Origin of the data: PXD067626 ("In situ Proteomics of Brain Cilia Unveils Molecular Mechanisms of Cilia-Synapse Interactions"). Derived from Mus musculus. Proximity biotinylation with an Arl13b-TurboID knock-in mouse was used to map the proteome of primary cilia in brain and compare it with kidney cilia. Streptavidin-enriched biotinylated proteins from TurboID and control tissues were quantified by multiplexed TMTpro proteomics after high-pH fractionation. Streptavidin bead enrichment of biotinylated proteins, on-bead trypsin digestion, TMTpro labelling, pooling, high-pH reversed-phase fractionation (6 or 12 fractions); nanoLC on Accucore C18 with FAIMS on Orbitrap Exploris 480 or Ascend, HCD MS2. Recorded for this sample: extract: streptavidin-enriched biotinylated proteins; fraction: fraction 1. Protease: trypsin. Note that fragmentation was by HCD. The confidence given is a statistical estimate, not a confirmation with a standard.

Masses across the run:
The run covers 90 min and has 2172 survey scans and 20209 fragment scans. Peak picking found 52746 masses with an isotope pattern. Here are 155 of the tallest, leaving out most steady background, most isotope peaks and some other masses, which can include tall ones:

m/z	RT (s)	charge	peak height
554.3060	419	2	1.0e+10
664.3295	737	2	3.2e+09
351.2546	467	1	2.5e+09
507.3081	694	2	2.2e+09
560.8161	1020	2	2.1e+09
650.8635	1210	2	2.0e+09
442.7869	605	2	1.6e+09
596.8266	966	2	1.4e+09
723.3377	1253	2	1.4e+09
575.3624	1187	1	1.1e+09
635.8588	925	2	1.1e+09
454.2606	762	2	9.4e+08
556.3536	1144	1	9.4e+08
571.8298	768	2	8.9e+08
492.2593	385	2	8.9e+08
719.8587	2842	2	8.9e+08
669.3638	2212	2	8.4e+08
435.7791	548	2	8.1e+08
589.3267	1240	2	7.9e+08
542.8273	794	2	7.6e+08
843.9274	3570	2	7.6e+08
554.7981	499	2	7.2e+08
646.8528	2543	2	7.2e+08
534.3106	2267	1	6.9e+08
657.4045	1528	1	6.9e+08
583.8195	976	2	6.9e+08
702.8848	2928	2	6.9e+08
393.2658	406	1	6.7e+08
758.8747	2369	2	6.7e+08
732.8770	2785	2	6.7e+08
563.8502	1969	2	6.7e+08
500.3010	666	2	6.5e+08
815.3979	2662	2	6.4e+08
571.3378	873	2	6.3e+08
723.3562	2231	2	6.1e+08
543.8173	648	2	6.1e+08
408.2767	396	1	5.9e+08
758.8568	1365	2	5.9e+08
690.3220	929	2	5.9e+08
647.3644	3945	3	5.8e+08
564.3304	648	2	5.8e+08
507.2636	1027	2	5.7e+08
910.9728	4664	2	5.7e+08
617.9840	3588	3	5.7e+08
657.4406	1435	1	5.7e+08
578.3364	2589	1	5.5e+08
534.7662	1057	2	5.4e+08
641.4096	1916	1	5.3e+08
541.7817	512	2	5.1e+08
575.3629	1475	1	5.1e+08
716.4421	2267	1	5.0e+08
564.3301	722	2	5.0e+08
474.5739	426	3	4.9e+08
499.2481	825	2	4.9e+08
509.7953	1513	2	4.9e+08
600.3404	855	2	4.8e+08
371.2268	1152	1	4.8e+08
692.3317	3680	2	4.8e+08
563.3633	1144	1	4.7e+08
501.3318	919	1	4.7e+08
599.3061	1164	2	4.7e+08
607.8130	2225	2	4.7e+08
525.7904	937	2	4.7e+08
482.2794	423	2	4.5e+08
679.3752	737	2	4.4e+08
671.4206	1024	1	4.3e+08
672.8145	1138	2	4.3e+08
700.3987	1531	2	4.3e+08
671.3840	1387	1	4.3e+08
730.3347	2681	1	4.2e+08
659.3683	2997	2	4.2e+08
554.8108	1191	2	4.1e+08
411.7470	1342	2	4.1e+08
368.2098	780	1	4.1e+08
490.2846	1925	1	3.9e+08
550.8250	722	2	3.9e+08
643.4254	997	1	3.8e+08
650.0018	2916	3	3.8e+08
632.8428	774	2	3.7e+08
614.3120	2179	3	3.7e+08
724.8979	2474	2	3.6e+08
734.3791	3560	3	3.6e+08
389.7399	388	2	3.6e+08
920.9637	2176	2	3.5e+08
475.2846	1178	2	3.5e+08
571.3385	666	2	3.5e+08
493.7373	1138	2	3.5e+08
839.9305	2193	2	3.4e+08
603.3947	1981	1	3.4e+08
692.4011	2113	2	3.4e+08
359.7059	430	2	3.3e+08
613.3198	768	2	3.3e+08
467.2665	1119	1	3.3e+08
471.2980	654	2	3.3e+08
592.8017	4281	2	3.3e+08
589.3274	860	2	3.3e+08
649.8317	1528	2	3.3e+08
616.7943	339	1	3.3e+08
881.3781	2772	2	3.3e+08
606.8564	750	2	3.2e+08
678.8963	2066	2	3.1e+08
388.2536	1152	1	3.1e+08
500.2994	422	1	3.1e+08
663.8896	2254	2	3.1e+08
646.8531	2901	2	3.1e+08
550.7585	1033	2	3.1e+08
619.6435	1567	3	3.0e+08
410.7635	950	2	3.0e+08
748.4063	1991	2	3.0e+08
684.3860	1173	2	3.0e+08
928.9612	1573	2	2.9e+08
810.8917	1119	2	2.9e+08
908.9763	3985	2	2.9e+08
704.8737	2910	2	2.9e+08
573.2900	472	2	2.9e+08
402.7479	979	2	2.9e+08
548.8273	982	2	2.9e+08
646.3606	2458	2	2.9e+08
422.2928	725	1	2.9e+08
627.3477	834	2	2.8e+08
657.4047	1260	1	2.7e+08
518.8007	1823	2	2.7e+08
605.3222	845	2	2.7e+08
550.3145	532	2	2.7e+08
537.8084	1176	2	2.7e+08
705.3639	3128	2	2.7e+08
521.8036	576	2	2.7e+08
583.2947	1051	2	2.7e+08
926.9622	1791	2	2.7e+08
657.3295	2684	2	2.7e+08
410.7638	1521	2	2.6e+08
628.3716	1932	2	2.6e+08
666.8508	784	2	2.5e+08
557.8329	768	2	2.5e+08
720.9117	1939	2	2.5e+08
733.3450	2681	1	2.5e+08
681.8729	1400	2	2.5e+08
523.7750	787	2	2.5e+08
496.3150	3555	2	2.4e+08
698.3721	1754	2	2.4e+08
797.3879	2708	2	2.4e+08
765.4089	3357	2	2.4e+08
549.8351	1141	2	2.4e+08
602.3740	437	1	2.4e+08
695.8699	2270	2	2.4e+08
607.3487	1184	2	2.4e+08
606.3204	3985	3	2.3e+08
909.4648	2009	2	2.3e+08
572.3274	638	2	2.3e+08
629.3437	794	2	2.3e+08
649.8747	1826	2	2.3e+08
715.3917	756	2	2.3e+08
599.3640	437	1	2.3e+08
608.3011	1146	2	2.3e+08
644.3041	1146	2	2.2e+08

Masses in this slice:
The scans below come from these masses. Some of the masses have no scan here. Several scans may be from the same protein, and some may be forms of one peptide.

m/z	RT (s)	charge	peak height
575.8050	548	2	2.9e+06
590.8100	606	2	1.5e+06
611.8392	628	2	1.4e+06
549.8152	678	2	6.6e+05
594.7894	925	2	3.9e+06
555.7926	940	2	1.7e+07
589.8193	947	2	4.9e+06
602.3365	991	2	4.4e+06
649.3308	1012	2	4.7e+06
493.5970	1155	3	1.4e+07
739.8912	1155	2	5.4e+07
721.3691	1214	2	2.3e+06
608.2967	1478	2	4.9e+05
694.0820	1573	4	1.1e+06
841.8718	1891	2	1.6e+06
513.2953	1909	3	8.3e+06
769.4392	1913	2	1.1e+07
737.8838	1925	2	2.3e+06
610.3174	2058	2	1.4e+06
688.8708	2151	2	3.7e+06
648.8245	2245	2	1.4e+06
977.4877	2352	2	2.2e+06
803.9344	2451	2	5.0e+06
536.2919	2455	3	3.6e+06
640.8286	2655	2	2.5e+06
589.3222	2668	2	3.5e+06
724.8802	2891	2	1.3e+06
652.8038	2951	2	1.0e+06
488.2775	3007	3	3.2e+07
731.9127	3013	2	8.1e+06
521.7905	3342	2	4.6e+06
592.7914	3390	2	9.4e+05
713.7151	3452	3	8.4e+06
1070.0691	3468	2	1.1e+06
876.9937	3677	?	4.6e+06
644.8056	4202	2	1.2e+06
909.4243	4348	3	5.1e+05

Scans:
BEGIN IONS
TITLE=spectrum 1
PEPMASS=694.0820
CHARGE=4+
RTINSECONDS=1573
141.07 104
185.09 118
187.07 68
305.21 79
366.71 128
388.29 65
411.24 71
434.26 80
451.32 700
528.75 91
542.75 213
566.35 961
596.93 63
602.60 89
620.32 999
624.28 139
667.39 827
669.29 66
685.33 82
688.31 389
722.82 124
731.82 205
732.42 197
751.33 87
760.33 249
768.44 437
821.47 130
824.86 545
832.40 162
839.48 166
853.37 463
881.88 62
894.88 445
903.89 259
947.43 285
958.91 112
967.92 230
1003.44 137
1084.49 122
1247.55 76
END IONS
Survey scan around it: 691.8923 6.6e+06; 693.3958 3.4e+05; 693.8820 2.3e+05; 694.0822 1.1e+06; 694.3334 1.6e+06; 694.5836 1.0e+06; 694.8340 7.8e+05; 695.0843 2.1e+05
Candidates: {"(+304.21)-EADPDDHYQSGEGTQATTDK(+304.21)": "99%"}
Source protein: Inositol 1,4,5-trisphosphate-gated calcium channel ITPR1 (Itpr1, P11881)
Ion assignments:
m/z 187.07: internal AD
m/z 305.21: intact tag
m/z 411.24: y5-H2O 2+
m/z 434.26: b1
m/z 451.32: y1
m/z 542.75: b7 2+
m/z 566.35: y2
m/z 620.32: b3
m/z 624.28: b8 2+
m/z 667.39: y3
m/z 688.31: b9 2+
m/z 722.82: b10-H2O 2+
m/z 731.82: b10 2+
m/z 751.33: b11-H2O 2+
m/z 760.33: b11 2+
m/z 768.44: y4
m/z 821.47: y5-H2O
m/z 824.86: b12 2+
m/z 832.40: b5
m/z 839.48: y5
m/z 853.37: b13 2+
m/z 894.88: b14-H2O 2+
m/z 903.89: b14 2+
m/z 947.43: b6
m/z 958.91: b15-H2O 2+
m/z 967.92: b15 2+
m/z 1003.44: b16 2+
m/z 1084.49: b7
m/z 1247.55: b8

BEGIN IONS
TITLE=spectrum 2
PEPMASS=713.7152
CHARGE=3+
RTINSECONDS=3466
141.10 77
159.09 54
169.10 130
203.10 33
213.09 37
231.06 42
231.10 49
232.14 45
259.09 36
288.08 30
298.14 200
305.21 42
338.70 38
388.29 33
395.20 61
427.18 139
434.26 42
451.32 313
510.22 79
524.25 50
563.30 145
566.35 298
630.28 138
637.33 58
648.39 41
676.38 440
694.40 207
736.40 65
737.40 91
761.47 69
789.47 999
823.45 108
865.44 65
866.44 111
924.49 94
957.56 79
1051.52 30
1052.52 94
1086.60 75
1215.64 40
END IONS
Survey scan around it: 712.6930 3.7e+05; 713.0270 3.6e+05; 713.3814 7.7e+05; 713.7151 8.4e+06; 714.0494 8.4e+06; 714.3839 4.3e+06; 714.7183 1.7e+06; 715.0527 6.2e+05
Candidates: {"(+304.21)-EELLPAEETEQDK(+304.21)": "99%"}
Source protein: Inositol 1,4,5-trisphosphate-gated calcium channel ITPR1 (Itpr1, P11881)
Ion assignments:
m/z 141.10: internal PA-CO
m/z 169.10: internal PA
m/z 203.10: internal ET-CO
m/z 213.09: internal ET-H2O
m/z 231.10: internal ET
m/z 259.09: internal EE
m/z 298.14: internal PAE
m/z 305.21: intact tag
m/z 338.70: y3-H2O 2+
m/z 427.18: internal PAEE
m/z 434.26: b1
m/z 451.32: y1
m/z 563.30: b2
m/z 566.35: y2
m/z 648.39: a3
m/z 676.38: b3
m/z 694.40: y3
m/z 761.47: a4
m/z 789.47: b4
m/z 823.45: y4
m/z 924.49: y5
m/z 957.56: b6
m/z 1086.60: b7
m/z 1215.64: b8

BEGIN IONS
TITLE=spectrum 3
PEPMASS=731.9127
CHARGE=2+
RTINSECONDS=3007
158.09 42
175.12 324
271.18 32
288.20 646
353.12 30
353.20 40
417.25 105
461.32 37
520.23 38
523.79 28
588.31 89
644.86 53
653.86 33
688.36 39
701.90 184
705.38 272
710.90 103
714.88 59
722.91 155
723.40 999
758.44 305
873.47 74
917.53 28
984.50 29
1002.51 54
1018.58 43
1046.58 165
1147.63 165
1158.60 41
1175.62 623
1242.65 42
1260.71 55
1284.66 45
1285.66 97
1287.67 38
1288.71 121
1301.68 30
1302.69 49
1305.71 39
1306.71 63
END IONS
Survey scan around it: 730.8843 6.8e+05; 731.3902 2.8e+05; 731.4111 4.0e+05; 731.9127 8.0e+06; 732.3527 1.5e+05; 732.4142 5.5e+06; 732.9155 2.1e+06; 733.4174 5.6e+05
Candidates: {"(+304.21)-REDLVEEIR": "99%"}
Source protein: Histidine--tRNA ligase, cytoplasmic (Hars1, Q61035)
Ion assignments:
m/z 158.09: y1-NH3
m/z 175.12: y1
m/z 271.18: y2-NH3
m/z 288.20: y2
m/z 417.25: y3
m/z 461.32: b1
m/z 523.79: b6 2+
m/z 588.31: b7 2+
m/z 644.86: b8 2+
m/z 688.36: b3-NH3
m/z 705.38: b3
m/z 722.91: parent-H2O 2+
m/z 723.40: parent-NH3 2+
m/z 758.44: y6
m/z 873.47: y7
m/z 917.53: b5
m/z 984.50: y8-H2O
m/z 1002.51: y8
m/z 1018.58: a6
m/z 1046.58: b6
m/z 1147.63: a7
m/z 1158.60: b7-NH3
m/z 1175.62: b7
m/z 1260.71: a8
m/z 1288.71: b8

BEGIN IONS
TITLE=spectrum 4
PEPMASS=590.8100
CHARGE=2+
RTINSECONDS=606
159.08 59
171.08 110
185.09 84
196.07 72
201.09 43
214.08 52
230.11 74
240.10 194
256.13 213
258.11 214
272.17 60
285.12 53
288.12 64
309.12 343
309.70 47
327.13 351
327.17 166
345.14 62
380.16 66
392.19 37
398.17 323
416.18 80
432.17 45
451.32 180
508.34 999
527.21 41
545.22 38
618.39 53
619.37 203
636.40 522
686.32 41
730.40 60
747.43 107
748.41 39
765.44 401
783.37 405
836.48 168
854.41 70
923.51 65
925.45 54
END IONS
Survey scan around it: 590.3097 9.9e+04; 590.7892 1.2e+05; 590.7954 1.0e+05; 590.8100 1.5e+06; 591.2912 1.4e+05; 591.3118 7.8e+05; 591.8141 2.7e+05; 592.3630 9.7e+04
Candidates: {"(+42.01)-AGSSAEQGK(+304.21)": "99%"}
Source protein: a variant or close relative of Cysteine--tRNA ligase, cytoplasmic (Cars1, Q9ER72)
Ion assignments:
m/z 159.08: internal SA
m/z 171.08: b2
m/z 201.09: internal AE
m/z 230.11: a3
m/z 240.10: b3-H2O
m/z 258.11: b3
m/z 288.12: internal SAE
m/z 327.13: b4-H2O
m/z 345.14: b4
m/z 398.17: b5-H2O
m/z 416.18: b5
m/z 451.32: y1
m/z 508.34: y2
m/z 527.21: b6-H2O
m/z 545.22: b6
m/z 618.39: y3-H2O
m/z 619.37: y3-NH3
m/z 636.40: y3
m/z 747.43: y4-H2O
m/z 748.41: y4-NH3
m/z 765.44: y4
m/z 836.48: y5
m/z 923.51: y6

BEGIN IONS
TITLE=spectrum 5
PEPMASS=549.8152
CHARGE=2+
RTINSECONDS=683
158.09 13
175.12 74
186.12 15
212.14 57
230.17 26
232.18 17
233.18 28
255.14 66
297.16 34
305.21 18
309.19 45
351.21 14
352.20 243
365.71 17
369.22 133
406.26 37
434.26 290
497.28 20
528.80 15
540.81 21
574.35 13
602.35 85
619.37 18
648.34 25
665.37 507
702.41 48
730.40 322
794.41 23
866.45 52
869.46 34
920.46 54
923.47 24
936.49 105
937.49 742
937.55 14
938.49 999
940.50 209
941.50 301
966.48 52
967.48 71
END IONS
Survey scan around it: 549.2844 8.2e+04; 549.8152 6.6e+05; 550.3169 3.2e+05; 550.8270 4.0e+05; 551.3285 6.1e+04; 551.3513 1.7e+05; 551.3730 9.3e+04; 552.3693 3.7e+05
Candidates: {"(+304.21)-EPAQPPR": "95%"}
Source protein: [F-actin]-monooxygenase MICAL3 (Mical3, Q8CJ19)
Ion assignments:
m/z 158.09: y1-NH3
m/z 175.12: y1
m/z 255.14: y2-NH3
m/z 297.16: internal PAQ
m/z 305.21: intact tag
m/z 351.21: y3-H2O
m/z 352.20: y3-NH3
m/z 369.22: y3
m/z 406.26: a1
m/z 434.26: b1
m/z 497.28: y4
m/z 540.81: parent-H2O 2+
m/z 574.35: a3
m/z 602.35: b3
m/z 648.34: y6-NH3
m/z 665.37: y6
m/z 702.41: a4
m/z 730.40: b4

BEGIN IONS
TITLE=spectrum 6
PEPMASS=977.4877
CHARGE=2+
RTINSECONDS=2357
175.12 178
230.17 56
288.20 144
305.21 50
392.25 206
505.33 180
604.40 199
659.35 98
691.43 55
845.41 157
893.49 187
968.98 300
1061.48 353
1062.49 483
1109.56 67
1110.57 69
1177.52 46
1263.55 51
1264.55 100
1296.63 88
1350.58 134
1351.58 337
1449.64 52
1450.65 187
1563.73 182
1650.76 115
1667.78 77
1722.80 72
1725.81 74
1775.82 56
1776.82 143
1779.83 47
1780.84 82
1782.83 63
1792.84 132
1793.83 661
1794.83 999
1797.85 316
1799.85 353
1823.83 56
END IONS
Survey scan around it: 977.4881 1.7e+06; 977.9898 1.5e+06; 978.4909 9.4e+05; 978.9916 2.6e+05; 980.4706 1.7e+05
Candidates: {"(+304.21)-SLVSSDSEGEQNELR": "99%"}
Source protein: Inositol 1,4,5-trisphosphate-gated calcium channel ITPR1 (Itpr1, P11881)
Ion assignments:
m/z 175.12: y1
m/z 288.20: y2
m/z 305.21: intact tag
m/z 392.25: b1
m/z 505.33: b2
m/z 604.40: b3
m/z 659.35: y5
m/z 691.43: b4
m/z 845.41: y7
m/z 893.49: b6
m/z 968.98: parent-NH3 2+
m/z 1061.48: y9
m/z 1109.56: b8
m/z 1110.57: b8 isotope
m/z 1263.55: y11
m/z 1350.58: y12
m/z 1449.64: y13

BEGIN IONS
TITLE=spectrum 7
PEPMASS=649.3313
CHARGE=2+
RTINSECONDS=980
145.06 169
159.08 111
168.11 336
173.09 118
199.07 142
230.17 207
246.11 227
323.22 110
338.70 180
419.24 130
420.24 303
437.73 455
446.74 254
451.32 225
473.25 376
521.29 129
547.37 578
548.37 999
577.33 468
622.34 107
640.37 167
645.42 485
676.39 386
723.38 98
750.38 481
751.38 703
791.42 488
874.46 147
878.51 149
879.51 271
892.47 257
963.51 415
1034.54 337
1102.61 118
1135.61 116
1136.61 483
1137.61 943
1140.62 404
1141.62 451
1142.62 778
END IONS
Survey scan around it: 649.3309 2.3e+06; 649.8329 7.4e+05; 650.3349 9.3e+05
Candidates: {"(+304.21)-GTGGVDTAATGS": "99%"}
Source protein: Creatine kinase U-type, mitochondrial (Ckmt1, P30275)
Ion assignments:
m/z 145.06: y2-H2O
m/z 246.11: y3-H2O
m/z 577.33: b4
m/z 676.39: b5
m/z 791.42: b6
m/z 874.46: b7-H2O
m/z 892.47: b7
m/z 963.51: b8
m/z 1034.54: b9

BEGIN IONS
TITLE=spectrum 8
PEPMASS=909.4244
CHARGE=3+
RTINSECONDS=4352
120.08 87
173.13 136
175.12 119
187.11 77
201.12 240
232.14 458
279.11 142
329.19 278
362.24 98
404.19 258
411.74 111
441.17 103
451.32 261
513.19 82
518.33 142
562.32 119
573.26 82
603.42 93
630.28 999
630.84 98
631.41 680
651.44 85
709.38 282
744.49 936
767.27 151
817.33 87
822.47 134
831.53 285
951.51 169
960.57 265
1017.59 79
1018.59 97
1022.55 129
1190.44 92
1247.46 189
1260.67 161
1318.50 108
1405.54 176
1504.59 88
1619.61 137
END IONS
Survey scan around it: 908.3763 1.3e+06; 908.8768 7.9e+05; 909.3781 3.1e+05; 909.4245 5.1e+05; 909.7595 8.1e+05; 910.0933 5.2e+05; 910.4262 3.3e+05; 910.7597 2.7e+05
Candidates: {"(+304.21)-EQFIEAVTVSAGDEEEDEDGPR": "99%"}
Source protein: Sodium/calcium exchanger 2 (Slc8a2, Q8K596)
Ion assignments:
m/z 120.08: Imm-F
m/z 175.12: y1
m/z 329.19: y3
m/z 562.32: b2
m/z 573.26: y5
m/z 709.38: b3
m/z 817.33: y7
m/z 822.47: b4
m/z 951.51: b5
m/z 1022.55: b6
m/z 1190.44: y10
m/z 1247.46: y11
m/z 1318.50: y12
m/z 1405.54: y13
m/z 1504.59: y14

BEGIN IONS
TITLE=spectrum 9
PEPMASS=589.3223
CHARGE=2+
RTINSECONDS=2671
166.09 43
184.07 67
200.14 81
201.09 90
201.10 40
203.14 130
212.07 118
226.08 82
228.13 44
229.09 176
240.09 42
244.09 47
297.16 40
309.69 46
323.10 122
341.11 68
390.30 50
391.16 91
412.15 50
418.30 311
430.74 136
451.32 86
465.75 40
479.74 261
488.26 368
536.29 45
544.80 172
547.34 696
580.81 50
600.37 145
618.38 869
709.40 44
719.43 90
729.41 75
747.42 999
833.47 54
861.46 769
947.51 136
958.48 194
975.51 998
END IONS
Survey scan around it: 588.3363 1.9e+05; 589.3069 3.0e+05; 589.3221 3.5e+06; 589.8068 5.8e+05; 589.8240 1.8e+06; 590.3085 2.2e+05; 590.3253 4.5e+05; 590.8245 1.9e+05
Candidates: {"(+304.21)-LEAENNLA": "99%"}
Source protein: Glial fibrillary acidic protein (Gfap, P03995)
Ion assignments:
m/z 200.14: internal NL-CO
m/z 201.09: internal EA
m/z 201.10: internal NN-CO
m/z 203.14: y2
m/z 226.08: internal EN-H2O
m/z 228.13: internal NL
m/z 229.09: internal NN
m/z 244.09: internal EN
m/z 390.30: a1
m/z 418.30: b1
m/z 547.34: b2
m/z 580.81: parent-NH3 2+
m/z 600.37: b3-H2O
m/z 618.38: b3
m/z 719.43: a4
m/z 729.41: b4-H2O
m/z 747.42: b4
m/z 833.47: a5
m/z 861.46: b5
m/z 947.51: a6
m/z 958.48: b6-NH3
m/z 975.51: b6

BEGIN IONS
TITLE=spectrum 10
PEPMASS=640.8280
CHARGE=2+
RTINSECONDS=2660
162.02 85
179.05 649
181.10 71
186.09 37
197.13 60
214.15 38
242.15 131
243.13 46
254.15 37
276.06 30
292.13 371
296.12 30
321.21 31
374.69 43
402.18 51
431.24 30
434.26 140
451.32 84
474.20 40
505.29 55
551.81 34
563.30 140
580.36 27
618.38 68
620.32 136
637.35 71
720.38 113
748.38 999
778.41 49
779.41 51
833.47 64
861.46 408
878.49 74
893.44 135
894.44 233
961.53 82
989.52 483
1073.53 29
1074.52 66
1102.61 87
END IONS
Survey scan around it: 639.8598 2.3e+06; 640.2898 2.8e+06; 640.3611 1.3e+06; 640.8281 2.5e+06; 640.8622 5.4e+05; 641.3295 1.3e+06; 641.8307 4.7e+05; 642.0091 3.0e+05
Candidates: {"(+304.21)-EEGQLQLC(+57.02)": "99%"}
Source protein: Glutamate receptor ionotropic, NMDA 1 (Grin1, P35438)
Ion assignments:
m/z 179.05: y1
m/z 186.09: internal GQ
m/z 214.15: internal QL-CO
m/z 242.15: internal QL
m/z 292.13: y2
m/z 402.18: y3-H2O
m/z 434.26: b1
m/z 563.30: b2
m/z 620.32: b3
m/z 720.38: a4
m/z 748.38: b4
m/z 833.47: a5
m/z 861.46: b5
m/z 961.53: a6
m/z 989.52: b6
m/z 1102.61: b7

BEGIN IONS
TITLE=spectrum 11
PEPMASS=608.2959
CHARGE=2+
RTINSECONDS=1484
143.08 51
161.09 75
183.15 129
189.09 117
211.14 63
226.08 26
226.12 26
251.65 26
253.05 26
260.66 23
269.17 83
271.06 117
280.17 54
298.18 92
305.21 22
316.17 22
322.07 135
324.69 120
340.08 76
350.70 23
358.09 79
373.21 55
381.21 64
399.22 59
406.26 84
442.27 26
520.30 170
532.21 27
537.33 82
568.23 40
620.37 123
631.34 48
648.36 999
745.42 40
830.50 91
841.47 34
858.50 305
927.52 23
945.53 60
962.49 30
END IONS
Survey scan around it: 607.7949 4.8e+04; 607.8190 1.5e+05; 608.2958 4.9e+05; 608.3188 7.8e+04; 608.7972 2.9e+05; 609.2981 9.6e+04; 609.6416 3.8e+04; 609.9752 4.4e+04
Candidates: {"(+304.21)-TNQPLSTC(+47.98)": "65%", "none of these": "35%"}
Source protein: Histidine--tRNA ligase, cytoplasmic (Hars1, Q61035), if the peptide is right
Ion assignments:
m/z 161.09: internal ST-CO
m/z 183.15: internal PL-CO
m/z 189.09: internal ST
m/z 211.14: internal PL
m/z 226.12: internal QP
m/z 253.05: y2-H2O
m/z 271.06: y2
m/z 280.17: internal PLS-H2O
m/z 298.18: internal PLS
m/z 305.21: intact tag
m/z 340.08: y3-H2O
m/z 358.09: y3
m/z 399.22: internal PLST
m/z 406.26: b1
m/z 520.30: b2
m/z 568.23: y5
m/z 620.37: a3
m/z 631.34: b3-NH3
m/z 648.36: b3
m/z 745.42: b4
m/z 830.50: a5
m/z 841.47: b5-NH3
m/z 858.50: b5
m/z 927.52: b6-H2O
m/z 945.53: b6

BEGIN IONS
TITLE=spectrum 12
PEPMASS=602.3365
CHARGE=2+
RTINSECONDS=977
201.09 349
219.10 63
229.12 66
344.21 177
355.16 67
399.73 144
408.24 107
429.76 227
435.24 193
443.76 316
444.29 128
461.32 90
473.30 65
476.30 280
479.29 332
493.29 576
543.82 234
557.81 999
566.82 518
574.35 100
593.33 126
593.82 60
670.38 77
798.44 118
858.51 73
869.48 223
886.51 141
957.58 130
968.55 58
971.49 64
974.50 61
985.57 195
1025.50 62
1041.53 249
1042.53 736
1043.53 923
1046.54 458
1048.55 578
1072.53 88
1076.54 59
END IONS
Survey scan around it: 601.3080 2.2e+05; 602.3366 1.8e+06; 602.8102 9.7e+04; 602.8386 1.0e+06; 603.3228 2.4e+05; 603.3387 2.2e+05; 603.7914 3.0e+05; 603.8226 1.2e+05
Candidates: {"(+304.21)-RPEQAVEA": "99%"}
Source protein: Lethal(2) giant larvae protein homolog 1 (Llgl1, Q80Y17)
Ion assignments:
m/z 201.09: y2-H2O
m/z 219.10: y2
m/z 229.12: internal VE
m/z 355.16: internal PEQ
m/z 399.73: b4-NH3 2+
m/z 408.24: b4 2+
m/z 435.24: b5-NH3 2+
m/z 443.76: b5 2+
m/z 461.32: b1
m/z 493.29: b6 2+
m/z 557.81: b7 2+
m/z 593.33: parent-H2O 2+
m/z 593.82: parent-NH3 2+
m/z 670.38: b3-NH3
m/z 798.44: b4-NH3
m/z 858.51: a5
m/z 869.48: b5-NH3
m/z 886.51: b5
m/z 957.58: a6
m/z 968.55: b6-NH3
m/z 985.57: b6

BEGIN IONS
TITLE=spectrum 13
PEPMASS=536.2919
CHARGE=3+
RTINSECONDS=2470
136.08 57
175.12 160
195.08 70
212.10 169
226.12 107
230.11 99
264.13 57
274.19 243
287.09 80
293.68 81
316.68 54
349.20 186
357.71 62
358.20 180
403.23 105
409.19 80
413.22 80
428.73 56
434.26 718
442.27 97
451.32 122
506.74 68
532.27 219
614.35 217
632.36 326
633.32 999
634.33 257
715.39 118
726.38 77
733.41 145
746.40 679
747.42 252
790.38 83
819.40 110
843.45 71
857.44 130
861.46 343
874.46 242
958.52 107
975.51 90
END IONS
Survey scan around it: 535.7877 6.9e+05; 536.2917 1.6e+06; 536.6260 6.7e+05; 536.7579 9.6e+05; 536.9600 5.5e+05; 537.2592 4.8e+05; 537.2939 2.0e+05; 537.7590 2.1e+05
Candidates: {"(+304.21)-EPTTQITEEVR": "99%"}
Source protein: Inositol 1,4,5-trisphosphate-gated calcium channel ITPR1 (Itpr1, P11881)
Ion assignments:
m/z 175.12: y1
m/z 212.10: internal TQ-H2O
m/z 230.11: internal TQ
m/z 274.19: y2
m/z 403.23: y3
m/z 428.73: y7-H2O 2+
m/z 434.26: b1
m/z 532.27: y4
m/z 614.35: b3-H2O
m/z 632.36: b3
m/z 633.32: y5
m/z 715.39: b4-H2O
m/z 733.41: b4
m/z 746.40: y6
m/z 843.45: b5-H2O
m/z 857.44: y7-NH3
m/z 861.46: b5
m/z 874.46: y7
m/z 975.51: y8

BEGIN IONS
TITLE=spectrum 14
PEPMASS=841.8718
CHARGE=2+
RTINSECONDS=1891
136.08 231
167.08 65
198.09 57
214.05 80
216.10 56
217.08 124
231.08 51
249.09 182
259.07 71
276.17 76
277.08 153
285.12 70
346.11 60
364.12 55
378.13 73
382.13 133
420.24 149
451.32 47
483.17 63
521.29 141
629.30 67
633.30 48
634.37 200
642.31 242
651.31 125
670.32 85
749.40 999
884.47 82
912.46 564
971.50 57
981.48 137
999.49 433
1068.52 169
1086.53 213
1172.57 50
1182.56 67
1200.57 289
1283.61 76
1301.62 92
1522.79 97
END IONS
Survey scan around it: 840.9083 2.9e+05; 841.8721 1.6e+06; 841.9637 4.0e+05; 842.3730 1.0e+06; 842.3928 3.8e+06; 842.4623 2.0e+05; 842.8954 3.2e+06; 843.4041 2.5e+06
Candidates: {"(+304.21)-DTLDYSSNTM(+15.99)ES": "99%"}
Source protein: Cysteine--tRNA ligase, cytoplasmic (Cars1, Q9ER72)
Ion assignments:
m/z 136.08: Imm-Y
m/z 198.09: internal NT-H2O
m/z 216.10: internal NT
m/z 217.08: y2-H2O
m/z 231.08: internal TM(+15.99)-H2O
m/z 249.09: internal TM(+15.99)
m/z 259.07: internal M(+15.99)E-H2O
m/z 277.08: internal M(+15.99)E
m/z 364.12: y3-H2O
m/z 378.13: internal TM(+15.99)E
m/z 382.13: y3
m/z 420.24: b1
m/z 483.17: y4
m/z 521.29: b2
m/z 634.37: b3
m/z 749.40: b4
m/z 884.47: a5
m/z 912.46: b5
m/z 971.50: a6
m/z 981.48: b6-H2O
m/z 999.49: b6
m/z 1068.52: b7-H2O
m/z 1086.53: b7
m/z 1172.57: a8
m/z 1182.56: b8-H2O
m/z 1200.57: b8
m/z 1283.61: b9-H2O
m/z 1301.62: b9

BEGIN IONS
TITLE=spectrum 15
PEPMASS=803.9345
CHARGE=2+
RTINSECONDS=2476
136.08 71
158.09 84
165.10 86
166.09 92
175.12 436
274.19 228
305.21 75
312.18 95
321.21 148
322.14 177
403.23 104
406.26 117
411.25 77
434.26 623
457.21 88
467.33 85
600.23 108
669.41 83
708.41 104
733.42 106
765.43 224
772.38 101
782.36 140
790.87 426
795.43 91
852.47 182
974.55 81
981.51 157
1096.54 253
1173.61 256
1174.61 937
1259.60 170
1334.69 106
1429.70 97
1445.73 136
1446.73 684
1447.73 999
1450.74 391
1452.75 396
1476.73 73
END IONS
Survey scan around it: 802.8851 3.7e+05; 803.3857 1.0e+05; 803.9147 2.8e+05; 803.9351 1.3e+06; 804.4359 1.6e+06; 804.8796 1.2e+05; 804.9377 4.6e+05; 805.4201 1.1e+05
The same neutral mass as scan 13, at another charge and at about the same time. Shared peaks include scan 13's b1, y1, y2 and y3.
Candidates: {"(+304.21)-EPTTQITEEVR": "99%"}
Source protein: Inositol 1,4,5-trisphosphate-gated calcium channel ITPR1 (Itpr1, P11881)
Ion assignments:
m/z 158.09: y1-NH3
m/z 175.12: y1
m/z 274.19: y2
m/z 305.21: intact tag
m/z 403.23: y3
m/z 406.26: a1
m/z 434.26: b1
m/z 795.43: parent-NH3 2+
m/z 974.55: b6
m/z 1173.61: y10

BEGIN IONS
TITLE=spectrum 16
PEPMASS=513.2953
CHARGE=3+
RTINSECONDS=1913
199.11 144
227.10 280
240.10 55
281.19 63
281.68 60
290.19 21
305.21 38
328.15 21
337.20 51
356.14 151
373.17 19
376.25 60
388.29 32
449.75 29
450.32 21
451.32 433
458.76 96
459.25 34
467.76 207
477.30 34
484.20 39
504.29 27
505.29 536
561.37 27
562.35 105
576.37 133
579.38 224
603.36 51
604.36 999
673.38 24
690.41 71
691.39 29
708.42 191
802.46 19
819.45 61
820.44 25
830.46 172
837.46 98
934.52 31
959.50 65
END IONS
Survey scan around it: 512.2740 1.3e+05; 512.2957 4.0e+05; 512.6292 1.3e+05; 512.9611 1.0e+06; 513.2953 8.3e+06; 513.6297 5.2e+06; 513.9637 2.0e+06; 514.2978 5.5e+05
Candidates: {"(+304.21)-AEVPEEQK(+304.21)": "99%"}
Source protein: [F-actin]-monooxygenase MICAL3 (Mical3, Q8CJ19)
Ion assignments:
m/z 199.11: internal PE-CO
m/z 227.10: internal PE
m/z 281.68: y2-NH3 2+
m/z 290.19: y2 2+
m/z 305.21: intact tag
m/z 356.14: internal PEE
m/z 376.25: b1
m/z 451.32: y1
m/z 458.76: y5-H2O 2+
m/z 459.25: y5-NH3 2+
m/z 467.76: y5 2+
m/z 477.30: a2
m/z 484.20: internal PEEQ
m/z 505.29: b2
m/z 561.37: y2-H2O
m/z 562.35: y2-NH3
m/z 576.37: a3
m/z 579.38: y2
m/z 604.36: b3
m/z 690.41: y3-H2O
m/z 691.39: y3-NH3
m/z 708.42: y3
m/z 802.46: a5
m/z 819.45: y4-H2O
m/z 820.44: y4-NH3
m/z 830.46: b5
m/z 837.46: y4
m/z 934.52: y5
m/z 959.50: b6

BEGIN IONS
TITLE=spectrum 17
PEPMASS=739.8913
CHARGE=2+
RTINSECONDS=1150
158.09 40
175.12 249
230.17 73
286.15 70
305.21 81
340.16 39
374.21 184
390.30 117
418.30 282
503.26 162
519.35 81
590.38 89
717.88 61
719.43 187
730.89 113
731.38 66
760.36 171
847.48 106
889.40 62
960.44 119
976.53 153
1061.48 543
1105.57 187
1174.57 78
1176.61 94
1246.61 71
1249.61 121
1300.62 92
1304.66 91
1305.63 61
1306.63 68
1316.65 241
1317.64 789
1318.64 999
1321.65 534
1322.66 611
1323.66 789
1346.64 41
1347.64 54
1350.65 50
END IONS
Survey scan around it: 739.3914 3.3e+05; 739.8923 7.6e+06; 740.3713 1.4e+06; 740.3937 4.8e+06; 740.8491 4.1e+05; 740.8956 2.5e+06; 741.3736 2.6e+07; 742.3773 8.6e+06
Candidates: {"(+304.21)-ITAEQEEAQR": "99%"}
Source protein: Sodium/calcium exchanger 2 (Slc8a2, Q8K596)
Ion assignments:
m/z 158.09: y1-NH3
m/z 175.12: y1
m/z 286.15: y2-NH3
m/z 305.21: intact tag
m/z 374.21: y3
m/z 390.30: a1
m/z 418.30: b1
m/z 503.26: y4
m/z 519.35: b2
m/z 590.38: b3
m/z 719.43: b4
m/z 730.89: parent-H2O 2+
m/z 731.38: parent-NH3 2+
m/z 760.36: y6
m/z 847.48: b5
m/z 889.40: y7
m/z 960.44: y8
m/z 976.53: b6
m/z 1061.48: y9
m/z 1105.57: b7
m/z 1176.61: b8
m/z 1304.66: b9

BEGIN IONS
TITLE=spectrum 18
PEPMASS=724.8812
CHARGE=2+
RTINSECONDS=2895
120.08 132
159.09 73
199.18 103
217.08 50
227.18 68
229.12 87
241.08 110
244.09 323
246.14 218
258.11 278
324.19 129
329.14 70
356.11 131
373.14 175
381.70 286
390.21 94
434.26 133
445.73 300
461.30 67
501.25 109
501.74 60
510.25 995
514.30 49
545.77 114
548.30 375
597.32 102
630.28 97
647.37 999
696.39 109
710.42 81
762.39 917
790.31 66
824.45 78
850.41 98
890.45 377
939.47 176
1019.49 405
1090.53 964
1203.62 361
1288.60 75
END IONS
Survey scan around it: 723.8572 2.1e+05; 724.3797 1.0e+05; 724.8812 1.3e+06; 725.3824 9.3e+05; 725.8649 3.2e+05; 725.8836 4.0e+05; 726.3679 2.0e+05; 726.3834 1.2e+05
Candidates: {"(+304.21)-ENVDQEALLN": "99%"}
Source protein: [F-actin]-monooxygenase MICAL3 (Mical3, Q8CJ19)
Ion assignments:
m/z 199.18: internal LL-CO
m/z 227.18: internal LL
m/z 229.12: y2-NH3
m/z 244.09: internal DQ
m/z 246.14: y2
m/z 258.11: internal QE
m/z 329.14: internal NVD
m/z 373.14: internal DQE
m/z 434.26: b1
m/z 548.30: b2
m/z 647.37: b3
m/z 762.39: b4
m/z 890.45: b5
m/z 1019.49: b6
m/z 1090.53: b7
m/z 1203.62: b8

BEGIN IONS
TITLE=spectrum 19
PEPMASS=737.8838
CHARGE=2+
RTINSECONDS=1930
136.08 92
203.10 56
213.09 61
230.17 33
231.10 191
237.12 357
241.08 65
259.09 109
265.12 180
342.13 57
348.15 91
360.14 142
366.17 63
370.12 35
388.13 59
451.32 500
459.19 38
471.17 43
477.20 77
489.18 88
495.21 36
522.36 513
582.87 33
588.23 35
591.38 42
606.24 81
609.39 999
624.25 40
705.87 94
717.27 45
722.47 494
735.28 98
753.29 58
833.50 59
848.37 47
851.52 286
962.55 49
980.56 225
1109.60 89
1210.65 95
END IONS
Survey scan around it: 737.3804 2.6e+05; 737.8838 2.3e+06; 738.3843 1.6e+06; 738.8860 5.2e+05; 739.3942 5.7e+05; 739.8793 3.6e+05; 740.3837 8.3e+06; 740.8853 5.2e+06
Candidates: {"TYTEEELSAK(+304.21)": "99%"}
Source protein: [F-actin]-monooxygenase MICAL3 (Mical3, Q8CJ19)
Ion assignments:
m/z 136.08: Imm-Y
m/z 203.10: internal TE-CO
m/z 213.09: internal TE-H2O
m/z 231.10: internal TE
m/z 237.12: a2
m/z 241.08: internal EE-H2O
m/z 259.09: internal EE
m/z 265.12: b2
m/z 342.13: internal TEE-H2O
m/z 348.15: b3-H2O
m/z 360.14: internal TEE
m/z 366.17: b3
m/z 370.12: internal EEE-H2O
m/z 388.13: internal EEE
m/z 451.32: y1
m/z 477.20: b4-H2O
m/z 489.18: internal TEEE
m/z 495.21: b4
m/z 522.36: y2
m/z 591.38: y3-H2O
m/z 606.24: b5-H2O
m/z 609.39: y3
m/z 624.25: b5
m/z 722.47: y4
m/z 735.28: b6-H2O
m/z 753.29: b6
m/z 833.50: y5-H2O
m/z 848.37: b7-H2O
m/z 851.52: y5
m/z 962.55: y6-H2O
m/z 980.56: y6
m/z 1109.60: y7
m/z 1210.65: y8

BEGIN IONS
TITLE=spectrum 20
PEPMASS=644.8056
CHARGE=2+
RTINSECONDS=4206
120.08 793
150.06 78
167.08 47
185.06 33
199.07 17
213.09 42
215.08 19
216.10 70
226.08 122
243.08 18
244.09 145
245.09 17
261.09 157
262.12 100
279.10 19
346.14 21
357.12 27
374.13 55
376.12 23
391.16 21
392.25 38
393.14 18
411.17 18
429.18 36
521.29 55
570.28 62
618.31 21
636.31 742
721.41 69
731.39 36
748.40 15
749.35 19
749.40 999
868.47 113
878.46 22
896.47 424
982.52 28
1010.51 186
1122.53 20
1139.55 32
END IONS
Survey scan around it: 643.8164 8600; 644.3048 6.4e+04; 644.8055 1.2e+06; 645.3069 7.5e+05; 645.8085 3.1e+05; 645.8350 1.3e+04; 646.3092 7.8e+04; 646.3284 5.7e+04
Candidates: {"(+304.21)-SEDLFNEM": "99%"}
Source protein: Inositol 1,4,5-trisphosphate-gated calcium channel ITPR1 (Itpr1, P11881)
Ion assignments:
m/z 120.08: Imm-F
m/z 150.06: y1
m/z 216.10: internal NE-CO
m/z 226.08: internal NE-H2O
m/z 244.09: internal NE
m/z 261.09: y2-H2O
m/z 262.12: internal FN
m/z 279.10: y2
m/z 376.12: y3-NH3
m/z 391.16: internal FNE
m/z 392.25: b1
m/z 393.14: y3
m/z 521.29: b2
m/z 618.31: b3-H2O
m/z 636.31: b3
m/z 721.41: a4
m/z 731.39: b4-H2O
m/z 749.40: b4
m/z 868.47: a5
m/z 878.46: b5-H2O
m/z 896.47: b5
m/z 982.52: a6
m/z 1010.51: b6
m/z 1122.53: b7-NH3
m/z 1139.55: b7

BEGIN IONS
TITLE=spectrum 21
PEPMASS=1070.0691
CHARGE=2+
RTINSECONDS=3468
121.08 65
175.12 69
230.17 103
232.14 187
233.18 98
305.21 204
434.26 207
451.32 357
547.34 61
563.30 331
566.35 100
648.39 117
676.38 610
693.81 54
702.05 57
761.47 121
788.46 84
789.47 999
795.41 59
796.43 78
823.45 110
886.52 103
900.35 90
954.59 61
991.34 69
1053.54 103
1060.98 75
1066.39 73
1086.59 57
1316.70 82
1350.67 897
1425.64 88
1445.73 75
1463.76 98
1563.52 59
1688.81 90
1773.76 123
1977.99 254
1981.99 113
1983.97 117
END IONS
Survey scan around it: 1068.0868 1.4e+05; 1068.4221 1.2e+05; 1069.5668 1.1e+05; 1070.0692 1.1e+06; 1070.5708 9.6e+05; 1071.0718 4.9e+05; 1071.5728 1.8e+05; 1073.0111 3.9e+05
Same neutral mass as scan 2, in a different charge state and at about the same time. Recurring here: that scan's b1, b2, b3, b4, b7, y1, y2 and y4.
Candidates: {"(+304.21)-EELLPAEETEQDK(+304.21)": "99%"}
Source protein: Inositol 1,4,5-trisphosphate-gated calcium channel ITPR1 (Itpr1, P11881)
Ion assignments:
m/z 305.21: intact tag
m/z 434.26: b1
m/z 451.32: y1
m/z 563.30: b2
m/z 566.35: y2
m/z 648.39: a3
m/z 676.38: b3
m/z 761.47: a4
m/z 789.47: b4
m/z 823.45: y4
m/z 886.52: b5
m/z 1053.54: y6
m/z 1086.59: b7
m/z 1316.70: b9
m/z 1350.67: y9
m/z 1445.73: b10
m/z 1463.76: y10
m/z 1688.81: b12

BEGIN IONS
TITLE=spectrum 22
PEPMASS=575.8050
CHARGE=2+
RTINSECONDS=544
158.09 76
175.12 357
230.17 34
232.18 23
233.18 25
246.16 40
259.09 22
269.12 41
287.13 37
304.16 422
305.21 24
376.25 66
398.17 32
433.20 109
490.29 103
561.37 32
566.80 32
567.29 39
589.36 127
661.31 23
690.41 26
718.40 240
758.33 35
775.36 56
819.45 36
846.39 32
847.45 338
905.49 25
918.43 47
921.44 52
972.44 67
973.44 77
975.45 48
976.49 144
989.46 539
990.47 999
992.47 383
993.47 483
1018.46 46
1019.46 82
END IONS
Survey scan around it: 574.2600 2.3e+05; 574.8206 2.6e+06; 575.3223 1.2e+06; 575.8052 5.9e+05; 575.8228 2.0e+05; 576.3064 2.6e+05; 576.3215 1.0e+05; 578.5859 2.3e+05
Candidates: {"(+304.21)-ANVEEER": "99%"}
Source protein: Large ribosomal subunit protein mL38 (Mrpl38, Q8K2M0)
Ion assignments:
m/z 158.09: y1-NH3
m/z 175.12: y1
m/z 259.09: internal EE
m/z 287.13: y2-NH3
m/z 304.16: y2
m/z 305.21: intact tag
m/z 376.25: b1
m/z 433.20: y3
m/z 490.29: b2
m/z 561.37: a3
m/z 566.80: parent-H2O 2+
m/z 567.29: parent-NH3 2+
m/z 589.36: b3
m/z 661.31: y5
m/z 690.41: a4
m/z 718.40: b4
m/z 758.33: y6-NH3
m/z 775.36: y6
m/z 819.45: a5
m/z 847.45: b5
m/z 976.49: b6

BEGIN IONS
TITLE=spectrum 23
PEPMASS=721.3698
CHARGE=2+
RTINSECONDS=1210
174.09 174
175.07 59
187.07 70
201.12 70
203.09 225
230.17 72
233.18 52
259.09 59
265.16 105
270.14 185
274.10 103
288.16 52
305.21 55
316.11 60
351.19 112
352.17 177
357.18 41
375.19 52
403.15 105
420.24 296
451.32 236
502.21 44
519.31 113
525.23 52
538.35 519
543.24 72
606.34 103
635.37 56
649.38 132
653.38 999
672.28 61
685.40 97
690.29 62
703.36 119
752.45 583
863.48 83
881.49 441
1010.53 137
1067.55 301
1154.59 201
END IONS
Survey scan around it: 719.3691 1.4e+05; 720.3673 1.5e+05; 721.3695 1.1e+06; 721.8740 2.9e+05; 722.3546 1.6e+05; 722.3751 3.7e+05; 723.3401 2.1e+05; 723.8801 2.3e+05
Candidates: {"SSLSGEEVDSK(+304.21)": "99%"}
Source protein: Cysteine--tRNA ligase, cytoplasmic (Cars1, Q9ER72)
Ion assignments:
m/z 175.07: b2
m/z 187.07: internal GE
m/z 201.12: internal SL
m/z 259.09: internal EE
m/z 270.14: b3-H2O
m/z 274.10: internal SGE
m/z 288.16: b3
m/z 305.21: intact tag
m/z 316.11: internal GEE
m/z 357.18: b4-H2O
m/z 375.19: b4
m/z 403.15: internal SGEE
m/z 451.32: y1
m/z 538.35: y2
m/z 543.24: b6-H2O
m/z 635.37: y3-H2O
m/z 653.38: y3
m/z 672.28: b7-H2O
m/z 690.29: b7
m/z 752.45: y4
m/z 863.48: y5-H2O
m/z 881.49: y5
m/z 1010.53: y6
m/z 1067.55: y7
m/z 1154.59: y8

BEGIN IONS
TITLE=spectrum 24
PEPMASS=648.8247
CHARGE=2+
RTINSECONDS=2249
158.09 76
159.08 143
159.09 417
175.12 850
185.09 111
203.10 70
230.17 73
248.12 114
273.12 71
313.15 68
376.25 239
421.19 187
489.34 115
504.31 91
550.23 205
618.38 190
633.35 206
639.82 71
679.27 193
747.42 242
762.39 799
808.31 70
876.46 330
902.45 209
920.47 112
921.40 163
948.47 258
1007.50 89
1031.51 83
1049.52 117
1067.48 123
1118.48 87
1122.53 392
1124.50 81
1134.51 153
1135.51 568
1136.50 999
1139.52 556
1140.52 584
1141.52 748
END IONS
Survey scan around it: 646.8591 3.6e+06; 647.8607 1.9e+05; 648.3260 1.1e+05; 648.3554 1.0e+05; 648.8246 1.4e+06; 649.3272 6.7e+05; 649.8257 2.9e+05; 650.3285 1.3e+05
Candidates: {"(+304.21)-ALEEEMDR": "99%"}
Source protein: Heme oxygenase 2 (Hmox2, O70252)
Ion assignments:
m/z 158.09: y1-NH3
m/z 175.12: y1
m/z 273.12: y2-NH3
m/z 376.25: b1
m/z 421.19: y3
m/z 489.34: b2
m/z 550.23: y4
m/z 618.38: b3
m/z 639.82: parent-H2O 2+
m/z 679.27: y5
m/z 747.42: b4
m/z 808.31: y6
m/z 876.46: b5
m/z 921.40: y7
m/z 1007.50: b6
m/z 1122.53: b7

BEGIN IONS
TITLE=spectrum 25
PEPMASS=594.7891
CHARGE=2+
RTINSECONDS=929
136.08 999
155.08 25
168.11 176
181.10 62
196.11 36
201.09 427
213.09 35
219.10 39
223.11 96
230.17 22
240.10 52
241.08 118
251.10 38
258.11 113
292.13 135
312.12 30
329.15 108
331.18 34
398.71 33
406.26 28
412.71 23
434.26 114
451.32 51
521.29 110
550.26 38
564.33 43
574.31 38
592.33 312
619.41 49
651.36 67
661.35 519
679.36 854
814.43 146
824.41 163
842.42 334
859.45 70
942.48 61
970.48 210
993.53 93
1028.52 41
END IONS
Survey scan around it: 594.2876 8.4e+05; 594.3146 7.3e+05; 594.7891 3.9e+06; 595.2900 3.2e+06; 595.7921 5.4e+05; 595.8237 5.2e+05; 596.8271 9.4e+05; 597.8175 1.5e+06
Candidates: {"(+304.21)-ESASYQEA": "99%"}
Source protein: Glial fibrillary acidic protein (Gfap, P03995)
Ion assignments:
m/z 136.08: Imm-Y
m/z 201.09: y2-H2O
m/z 219.10: y2
m/z 223.11: internal SY-CO
m/z 240.10: internal QE-H2O
m/z 251.10: internal SY
m/z 258.11: internal QE
m/z 292.13: internal YQ
m/z 329.15: y3-H2O
m/z 406.26: a1
m/z 434.26: b1
m/z 521.29: b2
m/z 564.33: a3
m/z 574.31: b3-H2O
m/z 592.33: b3
m/z 651.36: a4
m/z 661.35: b4-H2O
m/z 679.36: b4
m/z 814.43: a5
m/z 824.41: b5-H2O
m/z 842.42: b5
m/z 942.48: a6
m/z 970.48: b6

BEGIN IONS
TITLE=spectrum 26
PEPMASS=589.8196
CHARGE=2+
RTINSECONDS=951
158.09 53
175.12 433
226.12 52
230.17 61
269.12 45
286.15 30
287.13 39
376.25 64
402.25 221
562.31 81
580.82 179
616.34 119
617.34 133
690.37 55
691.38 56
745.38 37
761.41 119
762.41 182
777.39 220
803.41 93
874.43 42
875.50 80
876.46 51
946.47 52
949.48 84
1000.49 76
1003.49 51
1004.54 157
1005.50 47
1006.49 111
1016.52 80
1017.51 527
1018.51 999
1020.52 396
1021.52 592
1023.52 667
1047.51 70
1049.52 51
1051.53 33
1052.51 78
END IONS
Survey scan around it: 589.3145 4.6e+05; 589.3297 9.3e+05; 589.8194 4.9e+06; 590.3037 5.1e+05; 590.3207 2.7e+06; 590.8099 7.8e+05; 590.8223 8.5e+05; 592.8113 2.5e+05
Candidates: {"(+304.21)-EEVDVQR": "99%"}
Source protein: a variant or close relative of Histidine--tRNA ligase, cytoplasmic (Hars1, Q61035)
Ion assignments:
m/z 158.09: y1-NH3
m/z 175.12: y1
m/z 286.15: y2-NH3
m/z 402.25: y3
m/z 580.82: parent-H2O 2+
m/z 616.34: y5
m/z 745.38: y6
m/z 777.39: b4
m/z 876.46: b5

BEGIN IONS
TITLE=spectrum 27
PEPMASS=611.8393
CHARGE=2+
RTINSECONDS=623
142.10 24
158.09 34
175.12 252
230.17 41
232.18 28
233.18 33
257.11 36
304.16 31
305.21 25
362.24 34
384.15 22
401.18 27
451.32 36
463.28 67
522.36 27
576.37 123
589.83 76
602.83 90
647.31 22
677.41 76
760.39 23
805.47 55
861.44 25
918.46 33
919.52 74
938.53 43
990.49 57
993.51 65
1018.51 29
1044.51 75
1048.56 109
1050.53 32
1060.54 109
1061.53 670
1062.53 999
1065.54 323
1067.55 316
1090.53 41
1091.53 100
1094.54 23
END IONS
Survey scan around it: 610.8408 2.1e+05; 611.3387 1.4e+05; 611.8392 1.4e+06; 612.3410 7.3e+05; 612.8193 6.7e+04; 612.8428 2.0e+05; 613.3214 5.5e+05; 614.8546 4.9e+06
Candidates: {"(+304.21)-GTITQNER": "99%"}
Source protein: Inositol 1,4,5-trisphosphate-gated calcium channel ITPR1 (Itpr1, P11881)
Ion assignments:
m/z 158.09: y1-NH3
m/z 175.12: y1
m/z 304.16: y2
m/z 305.21: intact tag
m/z 362.24: b1
m/z 401.18: y3-NH3
m/z 463.28: b2
m/z 576.37: b3
m/z 602.83: parent-H2O 2+
m/z 647.31: y5
m/z 677.41: b4
m/z 760.39: y6
m/z 805.47: b5
m/z 861.44: y7
m/z 919.52: b6
m/z 1048.56: b7

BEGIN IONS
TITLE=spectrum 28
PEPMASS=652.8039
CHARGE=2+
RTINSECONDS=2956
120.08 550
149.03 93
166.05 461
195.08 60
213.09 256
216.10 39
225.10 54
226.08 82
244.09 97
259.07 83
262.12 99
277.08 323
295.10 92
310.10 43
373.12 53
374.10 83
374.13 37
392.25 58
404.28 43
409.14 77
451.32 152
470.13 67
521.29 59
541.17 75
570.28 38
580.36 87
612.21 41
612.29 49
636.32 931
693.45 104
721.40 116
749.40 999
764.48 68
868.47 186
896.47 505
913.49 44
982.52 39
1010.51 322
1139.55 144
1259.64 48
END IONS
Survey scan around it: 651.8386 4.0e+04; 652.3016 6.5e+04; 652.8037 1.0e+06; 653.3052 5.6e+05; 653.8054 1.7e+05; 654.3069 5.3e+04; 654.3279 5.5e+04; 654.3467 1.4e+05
Against scan 20, the neutral mass is about 16.00 Da heavier. Recurring here: scan 20's b1, b2, b3, b4, b5, b6 and b7. Moved by the same mass: scan 20's y1 to 166.05, y2 to 295.10, y3 to 409.14.
Candidates: {"(+304.21)-SEDLFNEM(+15.99)": "99%"}
Source protein: Inositol 1,4,5-trisphosphate-gated calcium channel ITPR1 (Itpr1, P11881)
Ion assignments:
m/z 120.08: Imm-F
m/z 166.05: y1
m/z 216.10: internal NE-CO
m/z 226.08: internal NE-H2O
m/z 244.09: internal NE
m/z 262.12: internal FN
m/z 277.08: y2-H2O
m/z 295.10: y2
m/z 392.25: b1
m/z 409.14: y3
m/z 521.29: b2
m/z 636.32: b3
m/z 721.40: a4
m/z 749.40: b4
m/z 868.47: a5
m/z 896.47: b5
m/z 982.52: a6
m/z 1010.51: b6
m/z 1139.55: b7

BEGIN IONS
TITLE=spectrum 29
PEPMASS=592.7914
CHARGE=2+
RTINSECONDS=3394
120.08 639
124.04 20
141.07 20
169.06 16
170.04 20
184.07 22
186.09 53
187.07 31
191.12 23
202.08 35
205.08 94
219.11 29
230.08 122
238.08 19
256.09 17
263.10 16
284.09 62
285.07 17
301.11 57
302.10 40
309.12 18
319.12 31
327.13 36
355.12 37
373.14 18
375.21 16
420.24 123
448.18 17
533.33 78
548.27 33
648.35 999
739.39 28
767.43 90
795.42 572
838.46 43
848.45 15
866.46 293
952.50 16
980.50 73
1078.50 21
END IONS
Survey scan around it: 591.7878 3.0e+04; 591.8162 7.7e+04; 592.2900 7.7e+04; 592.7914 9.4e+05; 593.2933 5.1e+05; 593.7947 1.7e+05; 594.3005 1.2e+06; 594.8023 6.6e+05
Candidates: {"(+304.21)-DLDFANDA": "99%"}
Source protein: Inositol 1,4,5-trisphosphate-gated calcium channel ITPR1 (Itpr1, P11881) (or a close relative)
Ion assignments:
m/z 120.08: Imm-F
m/z 186.09: internal AN
m/z 187.07: y2-H2O
m/z 191.12: internal FA-CO
m/z 202.08: internal ND-CO
m/z 205.08: y2
m/z 219.11: internal FA
m/z 230.08: internal ND
m/z 263.10: internal DF
m/z 301.11: y3-H2O
m/z 302.10: y3-NH3
m/z 319.12: y3
m/z 373.14: y4-NH3
m/z 420.24: b1
m/z 448.18: internal DFAN
m/z 533.33: b2
m/z 648.35: b3
m/z 767.43: a4
m/z 795.42: b4
m/z 838.46: a5
m/z 848.45: b5-H2O
m/z 866.46: b5
m/z 952.50: a6
m/z 980.50: b6
m/z 1078.50: b7-NH3

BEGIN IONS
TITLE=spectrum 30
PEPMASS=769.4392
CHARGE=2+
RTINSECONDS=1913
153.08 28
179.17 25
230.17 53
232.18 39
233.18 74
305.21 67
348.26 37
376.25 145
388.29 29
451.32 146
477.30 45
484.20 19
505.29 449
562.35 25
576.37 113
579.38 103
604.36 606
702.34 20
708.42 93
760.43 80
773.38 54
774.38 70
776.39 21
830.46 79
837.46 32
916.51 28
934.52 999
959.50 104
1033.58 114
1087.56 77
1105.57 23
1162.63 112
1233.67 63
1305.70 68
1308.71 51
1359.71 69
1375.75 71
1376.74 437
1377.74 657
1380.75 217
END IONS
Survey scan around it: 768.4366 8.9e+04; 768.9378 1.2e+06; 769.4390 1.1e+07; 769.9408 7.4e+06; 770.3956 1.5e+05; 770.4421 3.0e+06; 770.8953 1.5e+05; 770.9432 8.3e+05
Same neutral mass as scan 16, at another charge and at about the same time. The peaks in common include that scan's b3, b5, b6, y1, y2, y3, y4 and y5.
Candidates: {"(+304.21)-AEVPEEQK(+304.21)": "99%"}
Source protein: [F-actin]-monooxygenase MICAL3 (Mical3, Q8CJ19)
Ion assignments:
m/z 305.21: intact tag
m/z 348.26: a1
m/z 376.25: b1
m/z 451.32: y1
m/z 477.30: a2
m/z 484.20: internal PEEQ
m/z 505.29: b2
m/z 562.35: y2-NH3
m/z 576.37: a3
m/z 579.38: y2
m/z 604.36: b3
m/z 708.42: y3
m/z 760.43: parent-H2O 2+
m/z 830.46: b5
m/z 837.46: y4
m/z 916.51: y5-H2O
m/z 934.52: y5
m/z 959.50: b6
m/z 1033.58: y6
m/z 1087.56: b7
m/z 1162.63: y7

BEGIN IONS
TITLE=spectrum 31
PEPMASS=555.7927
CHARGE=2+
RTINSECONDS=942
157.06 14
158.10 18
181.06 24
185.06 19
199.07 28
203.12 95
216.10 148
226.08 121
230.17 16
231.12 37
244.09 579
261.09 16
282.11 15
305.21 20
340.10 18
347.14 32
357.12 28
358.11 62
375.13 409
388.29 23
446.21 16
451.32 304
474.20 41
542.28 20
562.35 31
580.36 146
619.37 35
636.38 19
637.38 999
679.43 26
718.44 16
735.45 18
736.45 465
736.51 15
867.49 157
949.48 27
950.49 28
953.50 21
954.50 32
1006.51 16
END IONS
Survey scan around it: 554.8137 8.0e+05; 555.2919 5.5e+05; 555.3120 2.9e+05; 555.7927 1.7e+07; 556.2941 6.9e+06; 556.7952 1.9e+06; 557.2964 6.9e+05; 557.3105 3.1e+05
Candidates: {"NEMVGEK(+304.21)": "99%"}
Source protein: Histidine--tRNA ligase, cytoplasmic (Hars1, Q61035)
Ion assignments:
m/z 203.12: internal MV-CO
m/z 216.10: a2
m/z 226.08: b2-H2O
m/z 231.12: internal MV
m/z 244.09: b2
m/z 261.09: internal EM
m/z 305.21: intact tag
m/z 347.14: a3
m/z 357.12: b3-H2O
m/z 358.11: b3-NH3
m/z 375.13: b3
m/z 446.21: a4
m/z 451.32: y1
m/z 474.20: b4
m/z 562.35: y2-H2O
m/z 580.36: y2
m/z 619.37: y3-H2O
m/z 637.38: y3
m/z 718.44: y4-H2O
m/z 736.45: y4
m/z 867.49: y5

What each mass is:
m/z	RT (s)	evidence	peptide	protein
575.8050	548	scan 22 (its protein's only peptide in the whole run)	(+304.21)-ANVEEER	Mrpl38 (rests on one peptide)
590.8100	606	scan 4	(+42.01)-AGSSAEQGK(+304.21)	a variant or close relative of Cars1
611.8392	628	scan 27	(+304.21)-GTITQNER	Itpr1
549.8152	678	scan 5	(+304.21)-EPAQPPR	Mical3
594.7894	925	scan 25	(+304.21)-ESASYQEA	Gfap
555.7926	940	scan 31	NEMVGEK(+304.21)	Hars1
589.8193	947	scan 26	(+304.21)-EEVDVQR	a variant or close relative of Hars1
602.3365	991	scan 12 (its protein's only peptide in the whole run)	(+304.21)-RPEQAVEA	Llgl1 (rests on one peptide)
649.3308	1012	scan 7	(+304.21)-GTGGVDTAATGS	Ckmt1
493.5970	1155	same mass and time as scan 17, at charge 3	(+304.21)-ITAEQEEAQR	Slc8a2
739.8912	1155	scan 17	(+304.21)-ITAEQEEAQR	Slc8a2
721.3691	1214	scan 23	SSLSGEEVDSK(+304.21)	Cars1
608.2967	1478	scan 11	(+304.21)-TNQPLSTC(+47.98) (uncertain)	Hars1, if the peptide is right
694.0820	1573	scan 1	(+304.21)-EADPDDHYQSGEGTQATTDK(+304.21)	Itpr1
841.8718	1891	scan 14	(+304.21)-DTLDYSSNTM(+15.99)ES	Cars1
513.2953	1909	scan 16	(+304.21)-AEVPEEQK(+304.21)	Mical3
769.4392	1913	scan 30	(+304.21)-AEVPEEQK(+304.21)	Mical3
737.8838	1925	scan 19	TYTEEELSAK(+304.21)	Mical3
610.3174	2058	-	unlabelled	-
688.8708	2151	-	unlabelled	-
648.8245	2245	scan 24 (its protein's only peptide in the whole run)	(+304.21)-ALEEEMDR	Hmox2 (rests on one peptide)
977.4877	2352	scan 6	(+304.21)-SLVSSDSEGEQNELR	Itpr1
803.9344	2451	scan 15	(+304.21)-EPTTQITEEVR	Itpr1
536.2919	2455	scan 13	(+304.21)-EPTTQITEEVR	Itpr1
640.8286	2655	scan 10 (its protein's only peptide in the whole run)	(+304.21)-EEGQLQLC(+57.02)	Grin1 (rests on one peptide)
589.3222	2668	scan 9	(+304.21)-LEAENNLA	Gfap
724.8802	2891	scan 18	(+304.21)-ENVDQEALLN	Mical3
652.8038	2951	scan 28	(+304.21)-SEDLFNEM(+15.99)	Itpr1
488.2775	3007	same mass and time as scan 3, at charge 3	(+304.21)-REDLVEEIR	Hars1
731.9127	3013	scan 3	(+304.21)-REDLVEEIR	Hars1
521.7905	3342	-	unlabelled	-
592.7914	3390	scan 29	(+304.21)-DLDFANDA	Itpr1 (or a close relative)
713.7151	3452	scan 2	(+304.21)-EELLPAEETEQDK(+304.21)	Itpr1
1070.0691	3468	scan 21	(+304.21)-EELLPAEETEQDK(+304.21)	Itpr1
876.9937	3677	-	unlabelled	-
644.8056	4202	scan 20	(+304.21)-SEDLFNEM	Itpr1
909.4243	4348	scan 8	(+304.21)-EQFIEAVTVSAGDEEEDEDGPR	Slc8a2

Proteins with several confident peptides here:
- Scans 1, 2, 6, 13, 15, 20, 21, 27, 28 and 29: 7 peptides of Inositol 1,4,5-trisphosphate-gated calcium channel ITPR1 (Itpr1, P11881). These scans cover residues 442-449, 463-470, 1902-1912, 1932-1951, 2246-2253, 2511-2523 and 2681-2695 of its 2749 residues. 1 of the peptides could also come from a close relative.
- Scans 3, 26 and 31: 3 peptides of Histidine--tRNA ligase, cytoplasmic (Hars1, Q61035) or of its close relatives. Scan 11 may belong here too.
- Scans 4, 14 and 23: 3 peptides of Cysteine--tRNA ligase, cytoplasmic (Cars1, Q9ER72) or of its close relatives.
- Scans 5, 16, 18, 19 and 30: 4 peptides of [F-actin]-monooxygenase MICAL3 (Mical3, Q8CJ19). These scans cover residues 328-337, 1205-1212, 1500-1506 and 1809-1818 of its 1993 residues.
- Scans 8 and 17: 2 peptides of Sodium/calcium exchanger 2 (Slc8a2, Q8K596). These scans cover residues 635-644 and 693-714 of its 921 residues.
- Scans 9 and 25: 2 peptides of Glial fibrillary acidic protein (Gfap, P03995). These scans cover residues 160-167 and 317-324 of its 430 residues.